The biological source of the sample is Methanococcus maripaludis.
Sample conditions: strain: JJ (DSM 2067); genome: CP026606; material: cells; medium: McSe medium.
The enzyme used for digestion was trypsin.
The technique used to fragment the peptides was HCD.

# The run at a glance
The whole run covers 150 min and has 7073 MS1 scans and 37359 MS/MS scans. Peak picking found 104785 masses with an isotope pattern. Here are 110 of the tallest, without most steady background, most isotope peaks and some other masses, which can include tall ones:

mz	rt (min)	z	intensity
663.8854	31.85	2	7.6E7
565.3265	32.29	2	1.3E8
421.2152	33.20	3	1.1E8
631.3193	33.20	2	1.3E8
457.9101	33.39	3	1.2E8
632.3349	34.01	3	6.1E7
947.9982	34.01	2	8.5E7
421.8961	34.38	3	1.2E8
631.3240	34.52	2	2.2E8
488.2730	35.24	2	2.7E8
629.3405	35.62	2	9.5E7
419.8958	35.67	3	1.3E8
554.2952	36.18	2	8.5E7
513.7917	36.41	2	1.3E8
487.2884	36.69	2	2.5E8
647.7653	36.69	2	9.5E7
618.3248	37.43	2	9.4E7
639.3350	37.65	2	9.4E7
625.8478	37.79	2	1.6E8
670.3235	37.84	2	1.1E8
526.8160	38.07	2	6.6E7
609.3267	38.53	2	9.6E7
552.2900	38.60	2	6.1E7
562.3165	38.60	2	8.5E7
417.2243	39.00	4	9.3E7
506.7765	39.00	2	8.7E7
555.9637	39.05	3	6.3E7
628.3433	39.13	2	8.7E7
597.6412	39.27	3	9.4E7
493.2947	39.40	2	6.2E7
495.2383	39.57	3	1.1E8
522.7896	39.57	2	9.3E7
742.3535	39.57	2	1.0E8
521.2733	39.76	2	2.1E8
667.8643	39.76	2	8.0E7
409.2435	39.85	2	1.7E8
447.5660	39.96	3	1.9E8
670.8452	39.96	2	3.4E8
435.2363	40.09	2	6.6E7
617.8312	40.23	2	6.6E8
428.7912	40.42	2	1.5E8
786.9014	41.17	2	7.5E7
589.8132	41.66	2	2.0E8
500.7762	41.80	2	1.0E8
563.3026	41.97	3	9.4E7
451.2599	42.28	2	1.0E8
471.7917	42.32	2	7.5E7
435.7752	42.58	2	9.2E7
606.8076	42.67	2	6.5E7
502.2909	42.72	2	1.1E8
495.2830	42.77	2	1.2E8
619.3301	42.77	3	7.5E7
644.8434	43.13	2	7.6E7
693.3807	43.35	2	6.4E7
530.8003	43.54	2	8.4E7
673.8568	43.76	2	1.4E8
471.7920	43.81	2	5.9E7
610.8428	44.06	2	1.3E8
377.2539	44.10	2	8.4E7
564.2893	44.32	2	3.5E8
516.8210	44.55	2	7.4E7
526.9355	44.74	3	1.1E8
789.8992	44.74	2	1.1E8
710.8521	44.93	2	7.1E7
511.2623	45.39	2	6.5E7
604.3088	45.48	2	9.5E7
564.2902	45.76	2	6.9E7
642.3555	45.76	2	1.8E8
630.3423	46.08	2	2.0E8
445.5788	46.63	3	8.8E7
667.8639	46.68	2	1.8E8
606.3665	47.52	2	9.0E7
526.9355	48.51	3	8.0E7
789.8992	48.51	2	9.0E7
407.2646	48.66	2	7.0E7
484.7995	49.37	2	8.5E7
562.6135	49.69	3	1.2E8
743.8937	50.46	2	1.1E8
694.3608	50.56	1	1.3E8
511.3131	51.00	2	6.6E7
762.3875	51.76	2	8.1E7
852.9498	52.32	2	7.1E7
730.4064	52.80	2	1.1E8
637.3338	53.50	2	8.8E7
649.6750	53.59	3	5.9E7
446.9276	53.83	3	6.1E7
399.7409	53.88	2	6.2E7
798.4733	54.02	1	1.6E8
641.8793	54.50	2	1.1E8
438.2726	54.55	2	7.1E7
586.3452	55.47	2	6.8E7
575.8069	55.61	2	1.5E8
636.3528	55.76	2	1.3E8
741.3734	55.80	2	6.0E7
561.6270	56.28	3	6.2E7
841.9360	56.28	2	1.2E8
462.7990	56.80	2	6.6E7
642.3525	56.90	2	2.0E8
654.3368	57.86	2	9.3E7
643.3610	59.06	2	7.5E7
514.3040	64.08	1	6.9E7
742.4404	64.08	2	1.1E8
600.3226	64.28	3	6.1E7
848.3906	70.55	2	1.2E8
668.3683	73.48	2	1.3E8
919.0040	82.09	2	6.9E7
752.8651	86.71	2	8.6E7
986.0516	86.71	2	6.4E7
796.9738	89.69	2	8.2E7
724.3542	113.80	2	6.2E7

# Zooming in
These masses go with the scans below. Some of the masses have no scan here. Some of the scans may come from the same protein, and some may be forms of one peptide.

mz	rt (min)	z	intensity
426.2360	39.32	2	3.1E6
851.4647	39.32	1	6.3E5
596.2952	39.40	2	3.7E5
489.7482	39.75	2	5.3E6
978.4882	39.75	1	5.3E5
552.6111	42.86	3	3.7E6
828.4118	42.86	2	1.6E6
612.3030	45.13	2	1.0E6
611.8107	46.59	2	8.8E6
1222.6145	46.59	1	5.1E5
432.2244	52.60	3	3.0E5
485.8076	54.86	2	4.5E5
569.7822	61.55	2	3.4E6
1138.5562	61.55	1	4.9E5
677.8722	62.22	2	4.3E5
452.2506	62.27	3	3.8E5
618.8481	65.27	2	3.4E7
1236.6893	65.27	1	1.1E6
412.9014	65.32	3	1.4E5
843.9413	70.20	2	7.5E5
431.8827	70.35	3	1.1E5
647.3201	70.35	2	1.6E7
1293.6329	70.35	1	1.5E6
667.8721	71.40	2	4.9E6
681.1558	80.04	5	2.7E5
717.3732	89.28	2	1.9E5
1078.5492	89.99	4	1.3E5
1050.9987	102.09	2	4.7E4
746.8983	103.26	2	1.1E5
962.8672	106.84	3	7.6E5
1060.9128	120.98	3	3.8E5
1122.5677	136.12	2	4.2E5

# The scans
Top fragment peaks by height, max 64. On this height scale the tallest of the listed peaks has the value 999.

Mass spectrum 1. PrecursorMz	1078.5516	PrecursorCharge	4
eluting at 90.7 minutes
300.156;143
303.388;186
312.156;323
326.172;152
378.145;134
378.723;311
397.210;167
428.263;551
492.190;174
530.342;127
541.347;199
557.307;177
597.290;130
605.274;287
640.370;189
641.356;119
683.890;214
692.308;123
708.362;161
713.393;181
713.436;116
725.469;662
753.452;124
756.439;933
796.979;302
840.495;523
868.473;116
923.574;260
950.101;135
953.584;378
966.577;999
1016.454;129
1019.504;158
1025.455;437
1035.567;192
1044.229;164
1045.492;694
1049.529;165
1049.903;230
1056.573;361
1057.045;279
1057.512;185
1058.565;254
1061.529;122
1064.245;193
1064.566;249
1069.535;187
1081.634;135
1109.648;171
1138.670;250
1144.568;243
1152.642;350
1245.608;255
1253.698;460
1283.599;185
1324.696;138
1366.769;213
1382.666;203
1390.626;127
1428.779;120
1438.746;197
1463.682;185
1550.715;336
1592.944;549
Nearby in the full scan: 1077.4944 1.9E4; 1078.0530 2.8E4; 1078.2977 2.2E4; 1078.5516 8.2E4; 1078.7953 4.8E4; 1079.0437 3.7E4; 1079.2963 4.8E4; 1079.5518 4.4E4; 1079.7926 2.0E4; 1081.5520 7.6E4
Peak labels: -
Proposed peptide: no confident match

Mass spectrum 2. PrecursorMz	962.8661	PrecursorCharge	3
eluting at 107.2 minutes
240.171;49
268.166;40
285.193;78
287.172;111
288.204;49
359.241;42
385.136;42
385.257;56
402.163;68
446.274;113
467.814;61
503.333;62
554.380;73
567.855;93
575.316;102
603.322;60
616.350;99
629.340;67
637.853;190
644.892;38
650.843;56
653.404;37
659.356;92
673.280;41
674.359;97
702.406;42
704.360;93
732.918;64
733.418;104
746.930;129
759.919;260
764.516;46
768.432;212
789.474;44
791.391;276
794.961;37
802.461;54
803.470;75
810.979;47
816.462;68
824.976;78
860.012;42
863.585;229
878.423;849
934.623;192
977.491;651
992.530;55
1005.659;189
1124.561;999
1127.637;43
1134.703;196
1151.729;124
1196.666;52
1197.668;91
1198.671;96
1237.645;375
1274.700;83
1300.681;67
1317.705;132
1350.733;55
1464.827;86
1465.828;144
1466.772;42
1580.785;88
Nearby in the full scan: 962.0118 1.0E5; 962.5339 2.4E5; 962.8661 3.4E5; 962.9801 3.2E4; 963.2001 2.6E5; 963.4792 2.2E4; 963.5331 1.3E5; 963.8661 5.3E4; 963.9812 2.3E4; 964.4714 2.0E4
Peak labels: 1237.645 y(11), 1350.733 y(12) +L, 768.432 b(16)++, 824.976 b(17)++ +L, 759.919 b(16)-NH3++, 816.462 b(17)-NH3++
Proposed peptide: LVQSRGQQGIGAAGVLLFAQM[Oxidation]TTGKPLK with an M+1 precursor
Assignment confidence: 20%
Also possible: LVQSRGQQGIGAAGVLLFAQ[Deamidated]M[Oxidation]TTGKPLK (confidence 5%)
Protein: Type 2 DNA topoisomerase 6 subunit B (top6B, A0A2L1C7T4), if the peptide is right

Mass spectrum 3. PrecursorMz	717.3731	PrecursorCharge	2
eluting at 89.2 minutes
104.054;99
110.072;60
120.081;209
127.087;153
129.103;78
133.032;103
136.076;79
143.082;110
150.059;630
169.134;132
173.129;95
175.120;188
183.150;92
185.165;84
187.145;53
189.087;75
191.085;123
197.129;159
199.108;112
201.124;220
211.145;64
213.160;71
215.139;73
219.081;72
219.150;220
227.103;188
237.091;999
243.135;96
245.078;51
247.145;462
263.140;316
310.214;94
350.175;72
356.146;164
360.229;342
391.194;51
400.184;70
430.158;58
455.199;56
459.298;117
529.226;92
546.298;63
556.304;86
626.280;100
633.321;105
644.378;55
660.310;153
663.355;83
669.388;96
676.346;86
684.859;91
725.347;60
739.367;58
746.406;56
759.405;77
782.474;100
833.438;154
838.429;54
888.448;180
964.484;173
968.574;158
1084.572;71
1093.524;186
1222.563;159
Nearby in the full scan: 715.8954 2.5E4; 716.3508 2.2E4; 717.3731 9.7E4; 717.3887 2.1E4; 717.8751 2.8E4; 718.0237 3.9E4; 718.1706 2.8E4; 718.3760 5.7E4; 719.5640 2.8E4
Peak labels: 150.059 y(1) +M, 237.091 y(2) +S, 350.175 y(3) +I, 546.298 y(5) +PV, 247.145 b(2) +VF, 360.229 b(3) +I, 459.298 b(4) +V, 644.378 b(6) +GQ, 759.405 b(7) +D, 888.448 b(8) +E, 1084.572 b(10) +PV, 219.081 y(2)-H2O, 219.150 a(2), 169.134 int(PV-CO), 173.129 int(IS-CO), 185.165 int(IV-CO), 197.129 int(PV), 199.108 int(EP-CO), 201.124 int(IS), 213.160 int(IV), 227.103 int(EP), 245.078 int(DE), 310.214 int(PVI), 400.184 int(VGQD), 430.158 int(GQDE), 104.054 Imm-M, 120.081 Imm-F
Proposed peptide: VFIVGQDEPVISM
Assignment confidence: 99%
Also possible: none in contention
Protein: Small ribosomal subunit protein eS4 (rps4e, P62428)

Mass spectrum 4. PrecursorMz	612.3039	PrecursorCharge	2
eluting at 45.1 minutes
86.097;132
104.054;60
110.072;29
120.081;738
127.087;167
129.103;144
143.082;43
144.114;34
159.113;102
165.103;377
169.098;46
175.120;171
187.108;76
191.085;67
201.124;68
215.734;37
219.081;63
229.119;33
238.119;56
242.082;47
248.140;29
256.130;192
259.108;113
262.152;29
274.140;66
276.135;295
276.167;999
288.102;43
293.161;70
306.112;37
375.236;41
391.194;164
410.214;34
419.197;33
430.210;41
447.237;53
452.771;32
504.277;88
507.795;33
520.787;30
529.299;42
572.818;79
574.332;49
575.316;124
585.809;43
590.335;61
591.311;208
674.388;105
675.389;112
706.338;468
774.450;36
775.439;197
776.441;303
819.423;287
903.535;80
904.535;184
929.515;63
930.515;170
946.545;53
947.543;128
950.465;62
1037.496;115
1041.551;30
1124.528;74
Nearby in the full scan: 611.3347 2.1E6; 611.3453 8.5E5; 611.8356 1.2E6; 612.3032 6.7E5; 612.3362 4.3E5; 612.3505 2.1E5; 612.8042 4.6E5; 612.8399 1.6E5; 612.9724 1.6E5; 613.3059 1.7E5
Peak labels: 175.120 y(1) +R, 262.152 y(2) +S, 375.236 y(3) +L, 504.277 y(4) +E, 591.311 y(5) +S, 706.338 y(6) +N[Deamidated], 819.423 y(7) +L, 410.214 y(7)++, 950.465 y(8) +M, 1037.496 y(9) +S, 1124.528 y(10) +S, 187.108 b(2) +VS, 274.140 b(3) +S, 169.098 b(2)-H2O, 256.130 b(3)-H2O, 159.113 a(2), 288.102 int(SSM-H2O), 306.112 int(SSM), 419.197 int(SSML), 86.097 Imm-L/I, 104.054 Imm-M
Proposed peptide: VSSMLN[Deamidated]SELSR
Assignment confidence: 99%
Also possible: none in contention
Protein: Type 2 DNA topoisomerase 6 subunit B (top6B, A0A2L1C7T4)

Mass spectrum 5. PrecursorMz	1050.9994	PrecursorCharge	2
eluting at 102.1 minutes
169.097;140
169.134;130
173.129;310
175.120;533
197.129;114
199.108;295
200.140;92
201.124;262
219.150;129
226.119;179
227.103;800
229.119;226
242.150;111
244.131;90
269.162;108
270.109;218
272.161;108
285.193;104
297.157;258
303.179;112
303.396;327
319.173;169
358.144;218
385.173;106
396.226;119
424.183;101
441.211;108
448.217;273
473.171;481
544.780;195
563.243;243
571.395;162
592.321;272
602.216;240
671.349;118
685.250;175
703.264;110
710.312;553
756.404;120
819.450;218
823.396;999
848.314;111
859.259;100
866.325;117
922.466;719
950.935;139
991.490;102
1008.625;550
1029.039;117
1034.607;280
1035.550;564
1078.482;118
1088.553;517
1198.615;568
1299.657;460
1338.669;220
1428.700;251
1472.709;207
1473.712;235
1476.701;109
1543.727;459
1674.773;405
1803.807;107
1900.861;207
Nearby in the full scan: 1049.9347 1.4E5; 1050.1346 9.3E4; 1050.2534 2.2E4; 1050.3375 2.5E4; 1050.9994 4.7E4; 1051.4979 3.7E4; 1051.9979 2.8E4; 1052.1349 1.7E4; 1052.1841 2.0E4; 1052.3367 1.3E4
Peak labels: 175.120 y(1) +R, 319.173 y(3) +SG, 448.217 y(4) +E, 563.243 y(5) +D, 710.312 y(6) +F, 823.396 y(7) +L, 922.466 y(8) +V, 1035.550 y(9) +L, 1198.615 y(10) +Y, 1299.657 y(11) +T, 1428.700 y(12) +E, 1543.727 y(13) +D, 1674.773 y(14) +M, 1803.807 y(15) +E, 1900.861 y(16) +P, 950.935 y(16)++, 201.124 b(2) +SI, 173.129 a(2), 199.108 int(PE-CO), 227.103 int(PE), 358.144 int(PEM), 473.171 int(PEMD), 602.216 int(PEMDE), 703.264 int(PEMDET)
Proposed peptide: SIPEMDETYLVLFDESGR
Assignment confidence: 99%
Also possible: none in contention
Protein: Small ribosomal subunit protein eS4 (rps4e, P62428)

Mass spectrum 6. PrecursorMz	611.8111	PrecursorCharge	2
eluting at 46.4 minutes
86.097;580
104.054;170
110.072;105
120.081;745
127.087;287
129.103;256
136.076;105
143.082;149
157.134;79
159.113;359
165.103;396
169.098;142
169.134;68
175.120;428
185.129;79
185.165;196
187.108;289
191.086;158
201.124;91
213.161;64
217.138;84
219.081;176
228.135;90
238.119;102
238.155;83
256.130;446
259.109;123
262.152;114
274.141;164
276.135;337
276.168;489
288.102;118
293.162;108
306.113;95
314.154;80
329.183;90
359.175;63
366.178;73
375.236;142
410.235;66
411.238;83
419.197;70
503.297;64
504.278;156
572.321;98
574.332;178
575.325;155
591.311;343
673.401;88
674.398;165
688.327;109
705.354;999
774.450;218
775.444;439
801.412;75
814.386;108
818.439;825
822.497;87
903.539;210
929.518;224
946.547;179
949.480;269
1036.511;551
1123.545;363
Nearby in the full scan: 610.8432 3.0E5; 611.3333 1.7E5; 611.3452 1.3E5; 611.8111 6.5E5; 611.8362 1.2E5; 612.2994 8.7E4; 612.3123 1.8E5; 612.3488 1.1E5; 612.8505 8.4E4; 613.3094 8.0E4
Relative to scan 4, the neutral mass is about 0.99 Da lighter. Shared peaks include scan 4's b(2), b(3), y(1), y(2), y(3), y(4) and y(5). Shifted by that mass: scan 4's y(6) to 705.354, y(7) to 818.439, y(8) to 949.480, y(9) to 1036.511, y(10) to 1123.545.
Peak labels: 175.120 y(1) +R, 262.152 y(2) +S, 375.236 y(3) +L, 504.278 y(4) +E, 591.311 y(5) +S, 705.354 y(6) +N, 818.439 y(7) +L, 949.480 y(8) +M, 1036.511 y(9) +S, 1123.545 y(10) +S, 187.108 b(2) +VS, 274.141 b(3) +S, 688.327 y(6)-NH3, 801.412 y(7)-NH3, 169.098 b(2)-H2O, 256.130 b(3)-H2O, 159.113 a(2), 191.086 int(SM-CO), 201.124 int(LS), 219.081 int(SM), 228.135 int(LN), 288.102 int(SSM-H2O), 306.113 int(SSM), 359.175 int(MLN), 419.197 int(SSML), 86.097 Imm-L/I, 104.054 Imm-M
Proposed peptide: VSSMLNSELSR
Assignment confidence: 99%
Also possible: none in contention
Protein: Type 2 DNA topoisomerase 6 subunit B (top6B, A0A2L1C7T4)

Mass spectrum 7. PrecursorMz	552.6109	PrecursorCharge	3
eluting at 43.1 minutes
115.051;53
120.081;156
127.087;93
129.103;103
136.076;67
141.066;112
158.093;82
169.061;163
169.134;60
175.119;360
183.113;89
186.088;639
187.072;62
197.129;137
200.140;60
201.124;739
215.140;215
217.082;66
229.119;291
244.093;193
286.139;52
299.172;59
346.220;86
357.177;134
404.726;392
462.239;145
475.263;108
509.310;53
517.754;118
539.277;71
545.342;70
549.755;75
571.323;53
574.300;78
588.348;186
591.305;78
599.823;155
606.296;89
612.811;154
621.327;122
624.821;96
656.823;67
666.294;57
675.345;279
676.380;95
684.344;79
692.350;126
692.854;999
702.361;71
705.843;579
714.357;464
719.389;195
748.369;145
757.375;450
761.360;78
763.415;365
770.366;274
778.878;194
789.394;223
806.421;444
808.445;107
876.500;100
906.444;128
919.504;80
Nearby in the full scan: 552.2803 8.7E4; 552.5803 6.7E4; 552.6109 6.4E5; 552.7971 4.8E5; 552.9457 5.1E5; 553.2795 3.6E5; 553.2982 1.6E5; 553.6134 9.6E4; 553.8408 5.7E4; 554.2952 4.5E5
Peak labels: 175.119 y(1) +R, 808.445 y(6), 404.726 y(6)++, 462.239 y(7)++ +D, 621.327 y(9)++ +FK[Carbamyl], 714.357 y(11)++ +GE, 778.878 y(12)++ +E, 229.119 b(2) +VE, 286.139 b(3) +G, 158.093 y(1)-NH3, 591.305 y(4)-NH3, 692.350 y(5)-NH3, 906.444 y(7)-NH3, 539.277 y(8)-NH3++, 612.811 y(9)-NH3++, 705.843 y(11)-NH3++, 770.366 y(12)-NH3++, 201.124 a(2), 120.081 Imm-F, 136.076 Imm-Y
Proposed peptide: VEGEFK[Carbamyl]DVTYNRR
Assignment confidence: 85%
Also possible: none in contention
Protein: Type 2 DNA topoisomerase 6 subunit B (top6B, A0A2L1C7T4)

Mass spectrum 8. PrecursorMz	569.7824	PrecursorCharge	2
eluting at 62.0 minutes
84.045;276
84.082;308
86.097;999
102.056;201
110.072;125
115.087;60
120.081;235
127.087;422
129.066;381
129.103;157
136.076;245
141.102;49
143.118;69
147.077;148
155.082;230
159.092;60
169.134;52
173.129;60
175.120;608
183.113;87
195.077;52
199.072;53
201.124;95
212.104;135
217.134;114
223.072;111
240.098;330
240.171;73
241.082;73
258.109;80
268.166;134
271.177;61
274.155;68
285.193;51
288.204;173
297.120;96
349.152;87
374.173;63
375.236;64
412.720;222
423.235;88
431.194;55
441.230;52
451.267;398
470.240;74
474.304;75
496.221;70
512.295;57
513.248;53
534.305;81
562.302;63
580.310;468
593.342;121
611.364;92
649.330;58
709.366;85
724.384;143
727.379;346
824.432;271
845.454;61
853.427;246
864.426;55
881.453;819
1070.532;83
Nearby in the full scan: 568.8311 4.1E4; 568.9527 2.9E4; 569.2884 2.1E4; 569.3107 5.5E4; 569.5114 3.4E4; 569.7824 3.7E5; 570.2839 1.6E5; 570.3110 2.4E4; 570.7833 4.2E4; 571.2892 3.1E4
Peak labels: 175.120 y(1) +R, 288.204 y(2) +L, 451.267 y(3) +Y, 580.310 y(4) +E, 727.379 y(5) +F, 824.432 y(6) +P, 412.720 y(6)++, 881.453 y(7) +G, 441.230 y(7)++, 258.109 b(2) +EQ, 271.177 y(2)-NH3, 562.302 y(4)-H2O, 709.366 y(5)-H2O, 864.426 y(7)-NH3, 240.098 b(2)-H2O, 241.082 b(2)-NH3, 297.120 b(3)-H2O, 102.056 a(1), 127.087 int(GP-CO), 155.082 int(GP), 374.173 int(PFE), 431.194 int(GPFE), 84.045 Imm-E-H2O, 86.097 Imm-L/I, 120.081 Imm-F, 136.076 Imm-Y
Proposed peptide: EQGPFEYLR
Assignment confidence: 99%
Also possible: none in contention
Protein: Type 2 DNA topoisomerase 6 subunit B (top6B, A0A2L1C7T4)

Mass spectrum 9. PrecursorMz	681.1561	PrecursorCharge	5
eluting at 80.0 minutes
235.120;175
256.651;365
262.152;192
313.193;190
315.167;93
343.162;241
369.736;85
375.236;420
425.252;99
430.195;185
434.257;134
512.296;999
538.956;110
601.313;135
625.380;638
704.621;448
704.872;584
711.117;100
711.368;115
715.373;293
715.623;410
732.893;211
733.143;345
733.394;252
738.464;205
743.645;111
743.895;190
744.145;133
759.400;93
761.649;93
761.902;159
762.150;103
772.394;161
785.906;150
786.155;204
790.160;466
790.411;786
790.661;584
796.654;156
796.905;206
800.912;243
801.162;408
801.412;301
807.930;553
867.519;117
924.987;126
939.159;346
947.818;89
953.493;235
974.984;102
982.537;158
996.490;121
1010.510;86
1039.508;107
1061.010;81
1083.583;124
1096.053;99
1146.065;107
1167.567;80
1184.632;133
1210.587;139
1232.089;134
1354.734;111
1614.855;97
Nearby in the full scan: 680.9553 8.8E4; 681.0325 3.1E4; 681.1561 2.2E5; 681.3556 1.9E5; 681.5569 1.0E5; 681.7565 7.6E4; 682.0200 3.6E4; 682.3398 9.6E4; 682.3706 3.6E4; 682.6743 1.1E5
Peak labels: 262.152 y(2) +SR, 375.236 y(3) +I, 512.296 y(4) +H, 256.651 y(4)++, 625.380 y(5) +L, 313.193 y(5)++, 738.464 y(6) +L, 369.736 y(6)++, 434.257 y(7)++ +E, 982.537 y(8) +D, 1083.583 y(9) +T, 1184.632 y(10) +T, 1354.734 y(12) +GL, 759.400 y(13)++ +Y, 1614.855 y(14) +P, 807.930 y(14)++, 538.956 y(14)+++, 924.987 y(16)++ +PH, 315.167 b(3) +TVN, 430.195 b(4) +D, 425.252 y(7)-H2O++, 343.162 int(NDI)
Proposed peptide: TVNDIPE[Methyl]RPE[Methyl]VM[Oxidation]KPHPYGLTTDELLHISR
Assignment confidence: 30%
Also possible: TVNDIPE[Methyl]RPEVM[Oxidation]K[Methyl]PHPYGLTTDELLHISR (confidence 20%); TVNDIPERPE[Methyl]VM[Oxidation]K[Methyl]PHPYGLTTDELLHISR (confidence 20%); TVNDIPE[Methyl]R[Methyl]PEVM[Oxidation]KPHPYGLTTDELLHISR (confidence 10%)
Protein: Type 2 DNA topoisomerase 6 subunit B (top6B, A0A2L1C7T4)

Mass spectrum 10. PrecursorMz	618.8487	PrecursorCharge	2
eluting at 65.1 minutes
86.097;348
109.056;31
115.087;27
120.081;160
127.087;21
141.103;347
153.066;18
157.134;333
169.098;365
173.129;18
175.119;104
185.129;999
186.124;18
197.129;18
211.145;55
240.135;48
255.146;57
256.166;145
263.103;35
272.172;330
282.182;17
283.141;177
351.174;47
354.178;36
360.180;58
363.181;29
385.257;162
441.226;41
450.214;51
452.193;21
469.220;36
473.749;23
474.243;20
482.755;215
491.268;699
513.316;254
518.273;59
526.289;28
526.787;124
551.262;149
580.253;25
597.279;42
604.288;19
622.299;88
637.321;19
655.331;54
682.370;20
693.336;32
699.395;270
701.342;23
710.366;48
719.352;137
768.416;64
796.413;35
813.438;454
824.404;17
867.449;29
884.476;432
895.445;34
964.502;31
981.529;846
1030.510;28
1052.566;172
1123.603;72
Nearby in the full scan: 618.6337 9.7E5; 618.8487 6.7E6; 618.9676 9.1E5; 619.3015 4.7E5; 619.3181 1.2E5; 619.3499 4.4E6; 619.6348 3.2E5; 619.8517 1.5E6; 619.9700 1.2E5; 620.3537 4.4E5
Peak labels: 175.119 y(1) +R, 272.172 y(2) +P, 385.257 y(3) +L, 513.316 y(4) +Q, 699.395 y(5) +W, 813.438 y(6) +N, 884.476 y(7) +A, 981.529 y(8) +P, 491.268 y(8)++, 1052.566 y(9) +A, 526.787 y(9)++, 1123.603 y(10) +A, 185.129 b(2) +LA, 256.166 b(3) +A, 255.146 y(2)-NH3, 682.370 y(5)-NH3, 796.413 y(6)-NH3, 867.449 y(7)-NH3, 964.502 y(8)-NH3, 482.755 y(8)-NH3++, 518.273 y(9)-NH3++, 157.134 a(2), 141.103 int(AP-CO), 169.098 int(AP), 211.145 int(LP), 240.135 int(AAP), 283.141 int(PAN), 354.178 int(APAN), 469.220 int(PANW), 597.279 int(PANWQ), 710.366 int(PANWQL), 86.097 Imm-L/I
Proposed peptide: LAAPANWQLPR
Assignment confidence: 99%
Also possible: none in contention
Protein: Small ribosomal subunit protein eS4 (rps4e, P62428)

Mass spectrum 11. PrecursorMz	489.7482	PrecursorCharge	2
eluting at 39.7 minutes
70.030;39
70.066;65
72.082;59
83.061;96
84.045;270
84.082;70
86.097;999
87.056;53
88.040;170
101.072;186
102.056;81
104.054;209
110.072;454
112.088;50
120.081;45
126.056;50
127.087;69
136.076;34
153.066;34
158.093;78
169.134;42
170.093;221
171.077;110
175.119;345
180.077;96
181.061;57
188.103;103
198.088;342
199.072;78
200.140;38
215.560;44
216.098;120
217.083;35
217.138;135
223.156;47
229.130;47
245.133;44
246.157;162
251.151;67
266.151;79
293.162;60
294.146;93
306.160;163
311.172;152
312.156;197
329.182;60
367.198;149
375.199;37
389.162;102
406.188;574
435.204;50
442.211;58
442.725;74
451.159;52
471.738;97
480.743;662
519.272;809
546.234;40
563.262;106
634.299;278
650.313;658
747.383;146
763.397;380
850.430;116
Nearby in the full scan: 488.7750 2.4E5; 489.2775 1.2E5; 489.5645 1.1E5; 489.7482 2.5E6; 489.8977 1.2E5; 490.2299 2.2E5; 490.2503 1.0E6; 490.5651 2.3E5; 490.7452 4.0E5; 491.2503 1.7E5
Peak labels: 175.119 y(1) +R, 246.157 y(2) +A, 406.188 y(3) +C[Carbamidomethyl], 519.272 y(4) +I, 650.313 y(5) +M, 763.397 y(6) +L, 850.430 y(7) +S, 216.098 b(2) +QS, 329.182 b(3) +L, 158.093 y(1)-NH3, 229.130 y(2)-NH3, 389.162 y(3)-NH3, 198.088 b(2)-H2O, 199.072 b(2)-NH3, 311.172 b(3)-H2O, 312.156 b(3)-NH3, 442.211 b(4)-H2O, 101.072 a(1), 188.103 a(2), 480.743 p-H2O++, 217.138 int(LM-CO), 245.133 int(LM), 84.045 Imm-Q-NH3, 86.097 Imm-L/I, 104.054 Imm-M, 112.088 Imm-R-NH3
Proposed peptide: QSLMIC[Carbamidomethyl]AR
Assignment confidence: 99%
Also possible: none in contention
Protein: Type 2 DNA topoisomerase 6 subunit B (top6B, A0A2L1C7T4)

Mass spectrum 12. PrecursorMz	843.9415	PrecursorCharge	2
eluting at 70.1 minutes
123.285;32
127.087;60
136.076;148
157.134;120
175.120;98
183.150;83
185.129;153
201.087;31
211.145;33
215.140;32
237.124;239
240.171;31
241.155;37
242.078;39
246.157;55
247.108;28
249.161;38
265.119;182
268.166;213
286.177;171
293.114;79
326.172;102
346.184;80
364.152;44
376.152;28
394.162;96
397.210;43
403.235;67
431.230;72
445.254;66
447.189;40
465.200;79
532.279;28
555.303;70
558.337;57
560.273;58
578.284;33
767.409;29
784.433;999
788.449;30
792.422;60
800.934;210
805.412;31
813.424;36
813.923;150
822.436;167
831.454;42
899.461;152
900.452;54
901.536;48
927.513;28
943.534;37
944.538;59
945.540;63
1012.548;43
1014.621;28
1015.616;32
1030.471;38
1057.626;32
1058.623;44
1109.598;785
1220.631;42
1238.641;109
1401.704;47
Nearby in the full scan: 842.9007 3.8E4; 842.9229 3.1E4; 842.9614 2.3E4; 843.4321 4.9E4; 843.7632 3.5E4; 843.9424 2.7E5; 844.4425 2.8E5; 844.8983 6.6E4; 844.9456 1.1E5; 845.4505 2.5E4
Peak labels: 175.120 y(1) +R, 346.184 y(3) +GN, 445.254 y(4) +V, 558.337 y(5) +I, 784.433 y(7) +PE, 899.461 y(8) +D, 1012.548 y(9) +I, 1109.598 y(10) +P, 555.303 y(10)++, 1238.641 y(11) +E, 1401.704 y(12) +Y, 185.129 b(2) +AL, 286.177 b(3) +T, 578.284 b(5) +YE, 767.409 y(7)-NH3, 1220.631 y(11)-H2O, 268.166 b(3)-H2O, 431.230 b(4)-H2O, 560.273 b(5)-H2O, 157.134 a(2), 183.150 int(PI-CO), 211.145 int(PI), 215.140 int(LT), 237.124 int(TY-CO), 247.108 int(TY-H2O), 265.119 int(TY), 293.114 int(YE), 326.172 int(PID), 376.152 int(TYE-H2O), 394.162 int(TYE), 136.076 Imm-Y
Proposed peptide: ALTYEPIDPEIVGNR
Assignment confidence: 99%
Also possible: none in contention
Protein: 2-isopropylmalate synthase (leuA_2, A0A2L1CCR3)

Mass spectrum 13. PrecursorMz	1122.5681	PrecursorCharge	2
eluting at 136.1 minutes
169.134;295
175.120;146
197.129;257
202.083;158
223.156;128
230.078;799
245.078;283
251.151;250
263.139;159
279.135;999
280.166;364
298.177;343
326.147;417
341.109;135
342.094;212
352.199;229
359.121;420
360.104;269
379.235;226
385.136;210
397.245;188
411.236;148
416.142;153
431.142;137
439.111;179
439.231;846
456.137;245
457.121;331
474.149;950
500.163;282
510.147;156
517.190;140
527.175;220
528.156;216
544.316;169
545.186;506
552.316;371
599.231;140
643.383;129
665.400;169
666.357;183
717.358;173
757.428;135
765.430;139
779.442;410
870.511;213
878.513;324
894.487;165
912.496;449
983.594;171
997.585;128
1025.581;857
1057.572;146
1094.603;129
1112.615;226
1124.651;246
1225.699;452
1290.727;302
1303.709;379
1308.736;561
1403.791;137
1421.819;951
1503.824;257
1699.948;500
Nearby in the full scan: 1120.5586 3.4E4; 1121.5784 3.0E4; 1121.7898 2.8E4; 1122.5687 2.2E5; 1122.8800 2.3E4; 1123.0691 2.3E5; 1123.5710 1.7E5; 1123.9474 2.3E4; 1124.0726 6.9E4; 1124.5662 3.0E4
Peak labels: 279.135 y(2) +PY, 717.358 y(6), 1057.572 y(9) +NLI, 1303.709 y(11) +FV, 1503.824 y(13) +TV, 1699.948 y(15) +PV, 230.078 b(2) +ND, 359.121 b(3) +E, 474.149 b(4) +D, 545.186 b(5) +A, 341.109 b(3)-H2O, 342.094 b(3)-NH3, 456.137 b(4)-H2O, 457.121 b(4)-NH3, 527.175 b(5)-H2O, 528.156 b(5)-NH3, 202.083 a(2), 517.190 a(5), 280.166 int(PVT-H2O), 298.177 int(PVT), 326.147 int(STH), 352.199 int(THI), 360.104 int(DED), 397.245 int(PVTV), 431.142 int(DEDA), 439.231 int(ISTH), 544.316 int(PVTVF), 643.383 int(PVTVFV)
Proposed peptide: NDEDAPVTVFVNLISTHIPY
Assignment confidence: 90%
Also possible: none in contention
Protein: Type 2 DNA topoisomerase 6 subunit B (top6B, A0A2L1C7T4)

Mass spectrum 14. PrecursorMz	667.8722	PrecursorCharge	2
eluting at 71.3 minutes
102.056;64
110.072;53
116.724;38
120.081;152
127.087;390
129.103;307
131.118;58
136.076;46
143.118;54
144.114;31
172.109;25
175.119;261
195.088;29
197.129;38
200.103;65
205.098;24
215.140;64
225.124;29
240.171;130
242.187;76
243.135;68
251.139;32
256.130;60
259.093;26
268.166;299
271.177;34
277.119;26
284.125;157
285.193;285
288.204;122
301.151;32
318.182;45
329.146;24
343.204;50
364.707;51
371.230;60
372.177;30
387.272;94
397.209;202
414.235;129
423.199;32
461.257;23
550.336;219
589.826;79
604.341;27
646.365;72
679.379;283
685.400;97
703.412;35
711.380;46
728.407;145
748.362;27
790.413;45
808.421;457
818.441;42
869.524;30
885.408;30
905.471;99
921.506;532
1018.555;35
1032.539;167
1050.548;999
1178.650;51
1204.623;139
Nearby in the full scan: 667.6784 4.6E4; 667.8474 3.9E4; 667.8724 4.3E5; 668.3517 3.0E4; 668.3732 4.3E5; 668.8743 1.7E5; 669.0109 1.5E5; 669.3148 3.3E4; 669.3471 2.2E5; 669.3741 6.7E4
Peak labels: -
Proposed peptide: unassigned

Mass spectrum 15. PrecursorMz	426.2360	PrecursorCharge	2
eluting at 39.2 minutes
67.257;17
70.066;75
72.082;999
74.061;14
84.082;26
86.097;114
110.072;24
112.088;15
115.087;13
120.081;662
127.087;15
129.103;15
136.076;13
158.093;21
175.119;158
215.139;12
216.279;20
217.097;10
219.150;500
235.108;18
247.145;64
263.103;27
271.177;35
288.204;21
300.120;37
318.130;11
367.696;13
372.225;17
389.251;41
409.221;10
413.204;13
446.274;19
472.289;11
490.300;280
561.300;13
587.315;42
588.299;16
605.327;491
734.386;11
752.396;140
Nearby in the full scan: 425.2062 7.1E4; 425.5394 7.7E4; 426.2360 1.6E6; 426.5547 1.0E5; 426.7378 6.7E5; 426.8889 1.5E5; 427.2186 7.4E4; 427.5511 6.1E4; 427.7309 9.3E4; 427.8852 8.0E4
Peak labels: 175.119 y(1) +R, 288.204 y(2) +L, 389.251 y(3) +T, 490.300 y(4) +T, 605.327 y(5) +D, 752.396 y(6) +F, 247.145 b(2) +VF, 158.093 y(1)-NH3, 271.177 y(2)-NH3, 372.225 y(3)-NH3, 472.289 y(4)-H2O, 587.315 y(5)-H2O, 588.299 y(5)-NH3, 734.386 y(6)-H2O, 367.696 y(6)-H2O++, 219.150 a(2), 215.139 int(TL), 235.108 int(FD-CO), 263.103 int(FD), 300.120 int(DTT-H2O), 318.130 int(DTT), 72.082 Imm-V, 74.061 Imm-T, 86.097 Imm-L/I, 112.088 Imm-R-NH3, 120.081 Imm-F
Proposed peptide: VFDTTLR
Assignment confidence: 99%
Also possible: none in contention
Protein: 2-isopropylmalate synthase (leuA_2, A0A2L1CCR3)

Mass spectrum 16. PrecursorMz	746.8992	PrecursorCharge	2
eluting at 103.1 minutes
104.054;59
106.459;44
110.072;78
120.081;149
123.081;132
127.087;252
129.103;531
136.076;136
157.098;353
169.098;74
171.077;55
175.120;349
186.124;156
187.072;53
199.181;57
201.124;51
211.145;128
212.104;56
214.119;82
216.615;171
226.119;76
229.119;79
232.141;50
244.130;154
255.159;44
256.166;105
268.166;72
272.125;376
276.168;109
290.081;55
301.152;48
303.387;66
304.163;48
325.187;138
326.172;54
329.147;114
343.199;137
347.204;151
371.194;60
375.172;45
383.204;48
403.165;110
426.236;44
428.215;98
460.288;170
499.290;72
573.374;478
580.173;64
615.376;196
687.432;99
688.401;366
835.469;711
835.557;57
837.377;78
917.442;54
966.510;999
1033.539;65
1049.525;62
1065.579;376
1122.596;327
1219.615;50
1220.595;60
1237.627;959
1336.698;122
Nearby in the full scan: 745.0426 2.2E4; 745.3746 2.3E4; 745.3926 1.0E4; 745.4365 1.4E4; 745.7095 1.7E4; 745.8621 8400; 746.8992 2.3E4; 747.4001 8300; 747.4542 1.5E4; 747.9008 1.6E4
Peak labels: 175.120 y(1) +R, 276.168 y(2) +T, 347.204 y(3) +A, 460.288 y(4) +L, 573.374 y(5) +L, 688.401 y(6) +D, 835.469 y(7) +F, 966.510 y(8) +M, 1065.579 y(9) +V, 1122.596 y(10) +G, 1237.627 y(11) +D, 1336.698 y(12) +V, 157.098 b(2) +GV, 256.166 b(3) +V, 371.194 b(4) +D, 428.215 b(5) +G, 1219.615 y(11)-H2O, 1220.595 y(11)-NH3, 129.103 a(2), 343.199 a(4), 201.124 int(DL-CO), 229.119 int(DL), 272.125 int(VDG), 403.165 int(DGVM), 104.054 Imm-M, 120.081 Imm-F
Proposed peptide: GVVDGVMFDLLATR
Assignment confidence: 99%
Also possible: none in contention
Protein: Putative nucleotidyltransferase (HNP85_000940, A0A8T4CMK9)

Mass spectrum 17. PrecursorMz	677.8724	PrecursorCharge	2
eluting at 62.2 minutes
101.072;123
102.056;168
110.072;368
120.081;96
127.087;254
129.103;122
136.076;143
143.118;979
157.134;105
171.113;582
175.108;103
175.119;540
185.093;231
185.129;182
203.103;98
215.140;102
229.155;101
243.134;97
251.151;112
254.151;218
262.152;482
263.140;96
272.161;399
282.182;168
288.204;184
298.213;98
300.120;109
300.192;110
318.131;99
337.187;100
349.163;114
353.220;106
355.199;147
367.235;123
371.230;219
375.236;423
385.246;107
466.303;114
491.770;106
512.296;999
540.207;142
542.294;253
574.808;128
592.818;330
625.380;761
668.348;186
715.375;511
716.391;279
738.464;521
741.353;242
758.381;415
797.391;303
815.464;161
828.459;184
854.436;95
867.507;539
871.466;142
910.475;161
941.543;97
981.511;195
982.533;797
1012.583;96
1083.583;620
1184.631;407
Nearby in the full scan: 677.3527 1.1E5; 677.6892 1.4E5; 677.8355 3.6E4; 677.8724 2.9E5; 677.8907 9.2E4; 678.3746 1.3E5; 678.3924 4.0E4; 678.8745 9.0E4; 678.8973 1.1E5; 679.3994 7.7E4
Peak labels: 175.119 y(1) +R, 262.152 y(2) +S, 375.236 y(3) +I, 512.296 y(4) +H, 625.380 y(5) +L, 738.464 y(6) +L, 867.507 y(7) +E, 982.533 y(8) +D, 491.770 y(8)++, 1083.583 y(9) +T, 542.294 y(9)++, 1184.631 y(10) +T, 592.818 y(10)++, 171.113 b(2) +GL, 272.161 b(3) +T, 254.151 b(3)-H2O, 355.199 b(4)-H2O, 143.118 a(2), 175.108 int(TT-CO), 185.093 int(TT-H2O), 203.103 int(TT), 215.140 int(LT), 243.134 int(EL), 251.151 int(LH), 300.120 int(TTD-H2O), 318.131 int(TTD), 102.056 Imm-E, 110.072 Imm-H
Proposed peptide: GLTTDELLHISR
Assignment confidence: 99%
Also possible: none in contention
Protein: Type 2 DNA topoisomerase 6 subunit B (top6B, A0A2L1C7T4)

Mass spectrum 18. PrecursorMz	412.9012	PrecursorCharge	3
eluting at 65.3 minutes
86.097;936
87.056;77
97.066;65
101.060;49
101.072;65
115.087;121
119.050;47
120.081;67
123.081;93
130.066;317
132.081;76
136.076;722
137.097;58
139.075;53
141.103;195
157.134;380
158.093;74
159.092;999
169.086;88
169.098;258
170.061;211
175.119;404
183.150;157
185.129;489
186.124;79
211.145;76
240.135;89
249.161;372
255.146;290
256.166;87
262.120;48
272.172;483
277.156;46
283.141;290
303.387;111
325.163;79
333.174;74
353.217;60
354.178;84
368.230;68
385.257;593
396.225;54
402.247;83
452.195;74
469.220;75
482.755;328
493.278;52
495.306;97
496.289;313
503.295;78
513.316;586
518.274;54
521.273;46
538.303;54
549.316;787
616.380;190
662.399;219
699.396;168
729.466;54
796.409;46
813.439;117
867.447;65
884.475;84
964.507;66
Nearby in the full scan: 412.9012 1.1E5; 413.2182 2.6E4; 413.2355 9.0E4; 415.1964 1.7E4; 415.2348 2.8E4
The same neutral mass as scan 10, in a different charge state and at about the same time. The peaks in common include that scan's b(3), y(1), y(2), y(3), y(4), y(5), y(6) and y(7).
Peak labels: 175.119 y(1) +R, 272.172 y(2) +P, 385.257 y(3) +L, 513.316 y(4) +Q, 699.396 y(5) +W, 813.439 y(6) +N, 884.475 y(7) +A, 185.129 b(2) +LA, 256.166 b(3) +A, 353.217 b(4) +P, 538.303 b(6) +AN, 158.093 y(1)-NH3, 255.146 y(2)-NH3, 368.230 y(3)-NH3, 495.306 y(4)-H2O, 496.289 y(4)-NH3, 796.409 y(6)-NH3, 867.447 y(7)-NH3, 964.507 y(8)-NH3, 482.755 y(8)-NH3++, 518.274 y(9)-NH3++, 521.273 b(6)-NH3, 157.134 a(2), 141.103 int(AP-CO), 169.098 int(AP), 183.150 int(LP-CO), 211.145 int(LP), 240.135 int(AAP), 283.141 int(PAN), 354.178 int(APAN), 469.220 int(PANW), 86.097 Imm-L/I, 87.056 Imm-N, 101.072 Imm-Q, 159.092 Imm-W
Proposed peptide: LAAPANWQLPR
Assignment confidence: 99%
Also possible: none in contention
Protein: Small ribosomal subunit protein eS4 (rps4e, P62428)

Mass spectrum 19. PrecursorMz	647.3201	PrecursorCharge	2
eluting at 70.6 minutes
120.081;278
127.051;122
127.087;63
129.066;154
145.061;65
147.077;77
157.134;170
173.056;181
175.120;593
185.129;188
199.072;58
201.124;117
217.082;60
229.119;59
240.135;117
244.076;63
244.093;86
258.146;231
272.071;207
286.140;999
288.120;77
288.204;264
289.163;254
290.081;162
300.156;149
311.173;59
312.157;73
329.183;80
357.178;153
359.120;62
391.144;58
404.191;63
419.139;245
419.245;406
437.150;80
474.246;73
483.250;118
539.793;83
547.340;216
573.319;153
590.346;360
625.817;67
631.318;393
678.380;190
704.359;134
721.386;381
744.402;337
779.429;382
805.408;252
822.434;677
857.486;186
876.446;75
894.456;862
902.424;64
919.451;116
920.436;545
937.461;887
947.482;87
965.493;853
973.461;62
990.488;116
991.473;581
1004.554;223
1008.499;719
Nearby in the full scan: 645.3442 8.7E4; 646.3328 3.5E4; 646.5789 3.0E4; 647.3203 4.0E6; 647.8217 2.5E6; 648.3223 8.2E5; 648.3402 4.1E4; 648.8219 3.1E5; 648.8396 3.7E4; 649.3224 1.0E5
Peak labels: 175.120 y(1) +R, 289.163 y(2) +N, 404.191 y(3) +D, 631.318 y(5) +NL, 744.402 y(6) +I, 857.486 y(7) +L, 1004.554 y(8) +F, 290.081 b(2) +EC[Carbamidomethyl], 437.150 b(3) +F, 272.071 b(2)-H2O, 419.139 b(3)-H2O, 120.081 Imm-F
Proposed peptide: EC[Carbamidomethyl]FLINLDNR
Assignment confidence: 99%
Also possible: none in contention
Protein: Photosystem I assembly protein Ycf3 (HNP94_000864, A0A2L1C886)

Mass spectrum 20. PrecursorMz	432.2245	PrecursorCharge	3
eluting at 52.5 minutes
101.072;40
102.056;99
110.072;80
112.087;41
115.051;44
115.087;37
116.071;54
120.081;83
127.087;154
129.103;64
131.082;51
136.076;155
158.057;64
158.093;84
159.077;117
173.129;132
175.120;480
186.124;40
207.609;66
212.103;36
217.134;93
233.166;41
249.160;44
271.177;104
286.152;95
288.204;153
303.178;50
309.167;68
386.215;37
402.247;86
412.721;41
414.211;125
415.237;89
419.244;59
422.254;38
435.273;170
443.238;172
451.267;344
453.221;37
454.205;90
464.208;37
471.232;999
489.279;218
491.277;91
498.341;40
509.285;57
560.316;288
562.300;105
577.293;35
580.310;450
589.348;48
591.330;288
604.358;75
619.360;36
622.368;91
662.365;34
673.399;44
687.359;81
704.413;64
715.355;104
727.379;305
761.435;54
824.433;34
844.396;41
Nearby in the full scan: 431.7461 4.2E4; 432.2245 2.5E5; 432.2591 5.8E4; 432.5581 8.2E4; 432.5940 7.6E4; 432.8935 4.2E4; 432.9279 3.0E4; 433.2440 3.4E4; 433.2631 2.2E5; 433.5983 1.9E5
Relative to scan 8, this peptide measures about 156.10 Da heavier. Recurring here: scan 8's y(1), y(2), y(3), y(4), y(5), y(6) and y(6)++. Shifted by that mass: that scan's b(2) to 414.211 (b(3) here).
Peak labels: 175.120 y(1) +R, 288.204 y(2) +L, 451.267 y(3) +Y, 580.310 y(4) +E, 727.379 y(5) +F, 824.433 y(6) +P, 412.721 y(6)++, 286.152 b(2) +RE, 414.211 b(3) +Q, 207.609 b(3)++, 471.232 b(4) +G, 715.355 b(6) +PF, 844.396 b(7) +E, 158.093 y(1)-NH3, 271.177 y(2)-NH3, 562.300 y(4)-H2O, 453.221 b(4)-H2O, 454.205 b(4)-NH3, 386.215 a(3), 443.238 a(4), 687.359 a(6), 101.072 Imm-Q, 102.056 Imm-E, 112.087 Imm-R-NH3, 120.081 Imm-F, 136.076 Imm-Y
Proposed peptide: REQGPFEYLR
Assignment confidence: 99%
Also possible: none in contention
Protein: Type 2 DNA topoisomerase 6 subunit B (top6B, A0A2L1C7T4)

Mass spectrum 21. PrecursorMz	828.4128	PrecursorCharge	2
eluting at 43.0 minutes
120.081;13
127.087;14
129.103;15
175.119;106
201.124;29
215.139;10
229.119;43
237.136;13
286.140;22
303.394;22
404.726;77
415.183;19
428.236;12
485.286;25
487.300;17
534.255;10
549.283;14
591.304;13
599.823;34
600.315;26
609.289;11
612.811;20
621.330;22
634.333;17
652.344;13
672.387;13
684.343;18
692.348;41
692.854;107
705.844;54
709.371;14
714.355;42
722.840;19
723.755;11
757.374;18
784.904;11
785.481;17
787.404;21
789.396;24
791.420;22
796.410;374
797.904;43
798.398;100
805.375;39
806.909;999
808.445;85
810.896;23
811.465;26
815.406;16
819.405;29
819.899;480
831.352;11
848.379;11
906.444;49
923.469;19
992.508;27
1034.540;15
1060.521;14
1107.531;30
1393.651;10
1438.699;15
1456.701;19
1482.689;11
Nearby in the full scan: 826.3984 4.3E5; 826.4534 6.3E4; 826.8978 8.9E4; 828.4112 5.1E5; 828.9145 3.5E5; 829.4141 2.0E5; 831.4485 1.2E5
Same neutral mass as scan 7, at another charge and at about the same time. The peaks in common include scan 7's b(2), b(3), y(1), y(6), y(6)++, y(9)++ and y(11)++.
Peak labels: 175.119 y(1) +R, 709.371 y(5), 808.445 y(6) +V, 404.726 y(6)++, 923.469 y(7) +D, 621.330 y(9)++ +FK[Carbamyl], 714.355 y(11)++ +GE, 229.119 b(2) +VE, 286.140 b(3) +G, 415.183 b(4) +E, 848.379 b(7) +FK[Carbamyl]D, 428.236 y(3)-NH3, 591.304 y(4)-NH3, 692.348 y(5)-NH3, 791.420 y(6)-NH3, 906.444 y(7)-NH3, 612.811 y(9)-NH3++, 705.844 y(11)-NH3++, 831.352 b(7)-NH3, 201.124 a(2), 819.405 p-H2O++, 819.899 p-NH3++, 120.081 Imm-F
Proposed peptide: VEGEFK[Carbamyl]DVTYNRR
Assignment confidence: 75%
Also possible: none in contention
Protein: Type 2 DNA topoisomerase 6 subunit B (top6B, A0A2L1C7T4), if the peptide is right

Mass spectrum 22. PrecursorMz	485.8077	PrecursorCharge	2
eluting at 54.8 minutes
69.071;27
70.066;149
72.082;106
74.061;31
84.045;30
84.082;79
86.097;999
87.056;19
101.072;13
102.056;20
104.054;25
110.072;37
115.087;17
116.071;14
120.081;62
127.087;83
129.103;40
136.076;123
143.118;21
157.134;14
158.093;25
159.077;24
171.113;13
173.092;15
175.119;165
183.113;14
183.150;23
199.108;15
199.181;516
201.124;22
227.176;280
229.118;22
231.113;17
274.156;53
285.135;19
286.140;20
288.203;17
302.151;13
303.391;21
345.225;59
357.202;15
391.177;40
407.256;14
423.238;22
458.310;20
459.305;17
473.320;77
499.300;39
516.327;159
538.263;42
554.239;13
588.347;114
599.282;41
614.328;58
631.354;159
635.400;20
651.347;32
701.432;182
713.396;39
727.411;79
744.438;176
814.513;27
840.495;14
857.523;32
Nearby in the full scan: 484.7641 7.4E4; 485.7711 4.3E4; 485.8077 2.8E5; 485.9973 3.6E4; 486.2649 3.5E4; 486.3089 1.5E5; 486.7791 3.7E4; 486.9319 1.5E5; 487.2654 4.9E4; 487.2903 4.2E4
Peak labels: 175.119 y(1) +R, 459.305 y(3) +LK[Carbamyl], 516.327 y(4) +G, 631.354 y(5) +D, 744.438 y(6) +I, 857.523 y(7) +L, 227.176 b(2) +IL, 158.093 y(1)-NH3, 499.300 y(4)-NH3, 614.328 y(5)-NH3, 727.411 y(6)-NH3, 840.495 y(7)-NH3, 199.181 a(2), 143.118 int(GL-CO), 171.113 int(GL), 201.124 int(ID-CO), 229.118 int(ID), 286.140 int(IDG), 86.097 Imm-L/I
Proposed peptide: ILIDGLK[Carbamyl]R
Assignment confidence: 90%
Also possible: none in contention
Protein: Small ribosomal subunit protein eS4 (rps4e, P62428)

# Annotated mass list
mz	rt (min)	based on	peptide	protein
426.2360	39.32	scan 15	VFDTTLR	2-isopropylmalate synthase (A0A2L1CCR3)
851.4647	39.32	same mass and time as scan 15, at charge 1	VFDTTLR	2-isopropylmalate synthase (A0A2L1CCR3)
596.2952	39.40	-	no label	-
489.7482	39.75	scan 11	QSLMIC[Carbamidomethyl]AR	top6B
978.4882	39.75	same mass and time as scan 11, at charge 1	QSLMIC[Carbamidomethyl]AR	top6B
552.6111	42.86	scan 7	VEGEFK[Carbamyl]DVTYNRR	top6B
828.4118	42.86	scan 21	VEGEFK[Carbamyl]DVTYNRR (uncertain)	top6B, if the peptide is right
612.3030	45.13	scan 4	VSSMLN[Deamidated]SELSR	top6B
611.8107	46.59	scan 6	VSSMLNSELSR	top6B
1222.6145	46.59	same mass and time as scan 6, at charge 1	VSSMLNSELSR	top6B
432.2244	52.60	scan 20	REQGPFEYLR	top6B
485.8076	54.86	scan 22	ILIDGLK[Carbamyl]R	rps4e
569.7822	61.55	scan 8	EQGPFEYLR	top6B
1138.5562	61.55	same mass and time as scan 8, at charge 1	EQGPFEYLR	top6B
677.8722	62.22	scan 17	GLTTDELLHISR	top6B
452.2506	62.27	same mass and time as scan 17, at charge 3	GLTTDELLHISR	top6B
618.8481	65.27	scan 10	LAAPANWQLPR	rps4e
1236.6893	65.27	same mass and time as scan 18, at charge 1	LAAPANWQLPR	rps4e
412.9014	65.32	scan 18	LAAPANWQLPR	rps4e
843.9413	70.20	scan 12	ALTYEPIDPEIVGNR	2-isopropylmalate synthase (A0A2L1CCR3)
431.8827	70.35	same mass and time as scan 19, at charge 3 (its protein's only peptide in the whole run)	EC[Carbamidomethyl]FLINLDNR	Photosystem I assembly protein Ycf3 (A0A2L1C886) (rests on one peptide)
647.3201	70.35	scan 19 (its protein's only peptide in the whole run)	EC[Carbamidomethyl]FLINLDNR	Photosystem I assembly protein Ycf3 (A0A2L1C886) (rests on one peptide)
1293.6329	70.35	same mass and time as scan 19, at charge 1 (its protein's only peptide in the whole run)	EC[Carbamidomethyl]FLINLDNR	Photosystem I assembly protein Ycf3 (A0A2L1C886) (rests on one peptide)
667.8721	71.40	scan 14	no label	-
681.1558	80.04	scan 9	TVNDIPE[Methyl]RPE[Methyl]VM[Oxidation]KPHPYGLTTDELLHISR (site uncertain)	top6B
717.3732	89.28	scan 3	VFIVGQDEPVISM	rps4e
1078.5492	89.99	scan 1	no label	-
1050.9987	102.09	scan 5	SIPEMDETYLVLFDESGR	rps4e
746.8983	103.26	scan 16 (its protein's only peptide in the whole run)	GVVDGVMFDLLATR	Putative nucleotidyltransferase (A0A8T4CMK9) (rests on one peptide)
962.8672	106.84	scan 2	LVQSRGQQGIGAAGVLLFAQM[Oxidation]TTGKPLK with an M+1 precursor (only a guess)	top6B, if the peptide is right
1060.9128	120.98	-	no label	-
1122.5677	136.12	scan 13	NDEDAPVTVFVNLISTHIPY	top6B

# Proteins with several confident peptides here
- Scans 3, 5, 10, 18 and 22: 4 peptides of Small ribosomal subunit protein eS4 (rps4e, P62428). These scans cover residues 13-23, 71-78, 92-109 and 232-244 of its 244 residues.
- Scans 4, 6, 7, 8, 9, 11, 13, 17 and 20: 8 peptides of Type 2 DNA topoisomerase 6 subunit B (top6B, A0A2L1C7T4). These scans cover residues 184-205, 230-258, 265-275, 567-586 and 610-617 of its 670 residues. Scans 2 and 21 may belong here too.
- Scans 12 and 15: 2 peptides of 2-isopropylmalate synthase (leuA_2, A0A2L1CCR3). These scans cover residues 30-36 and 320-334 of its 518 residues.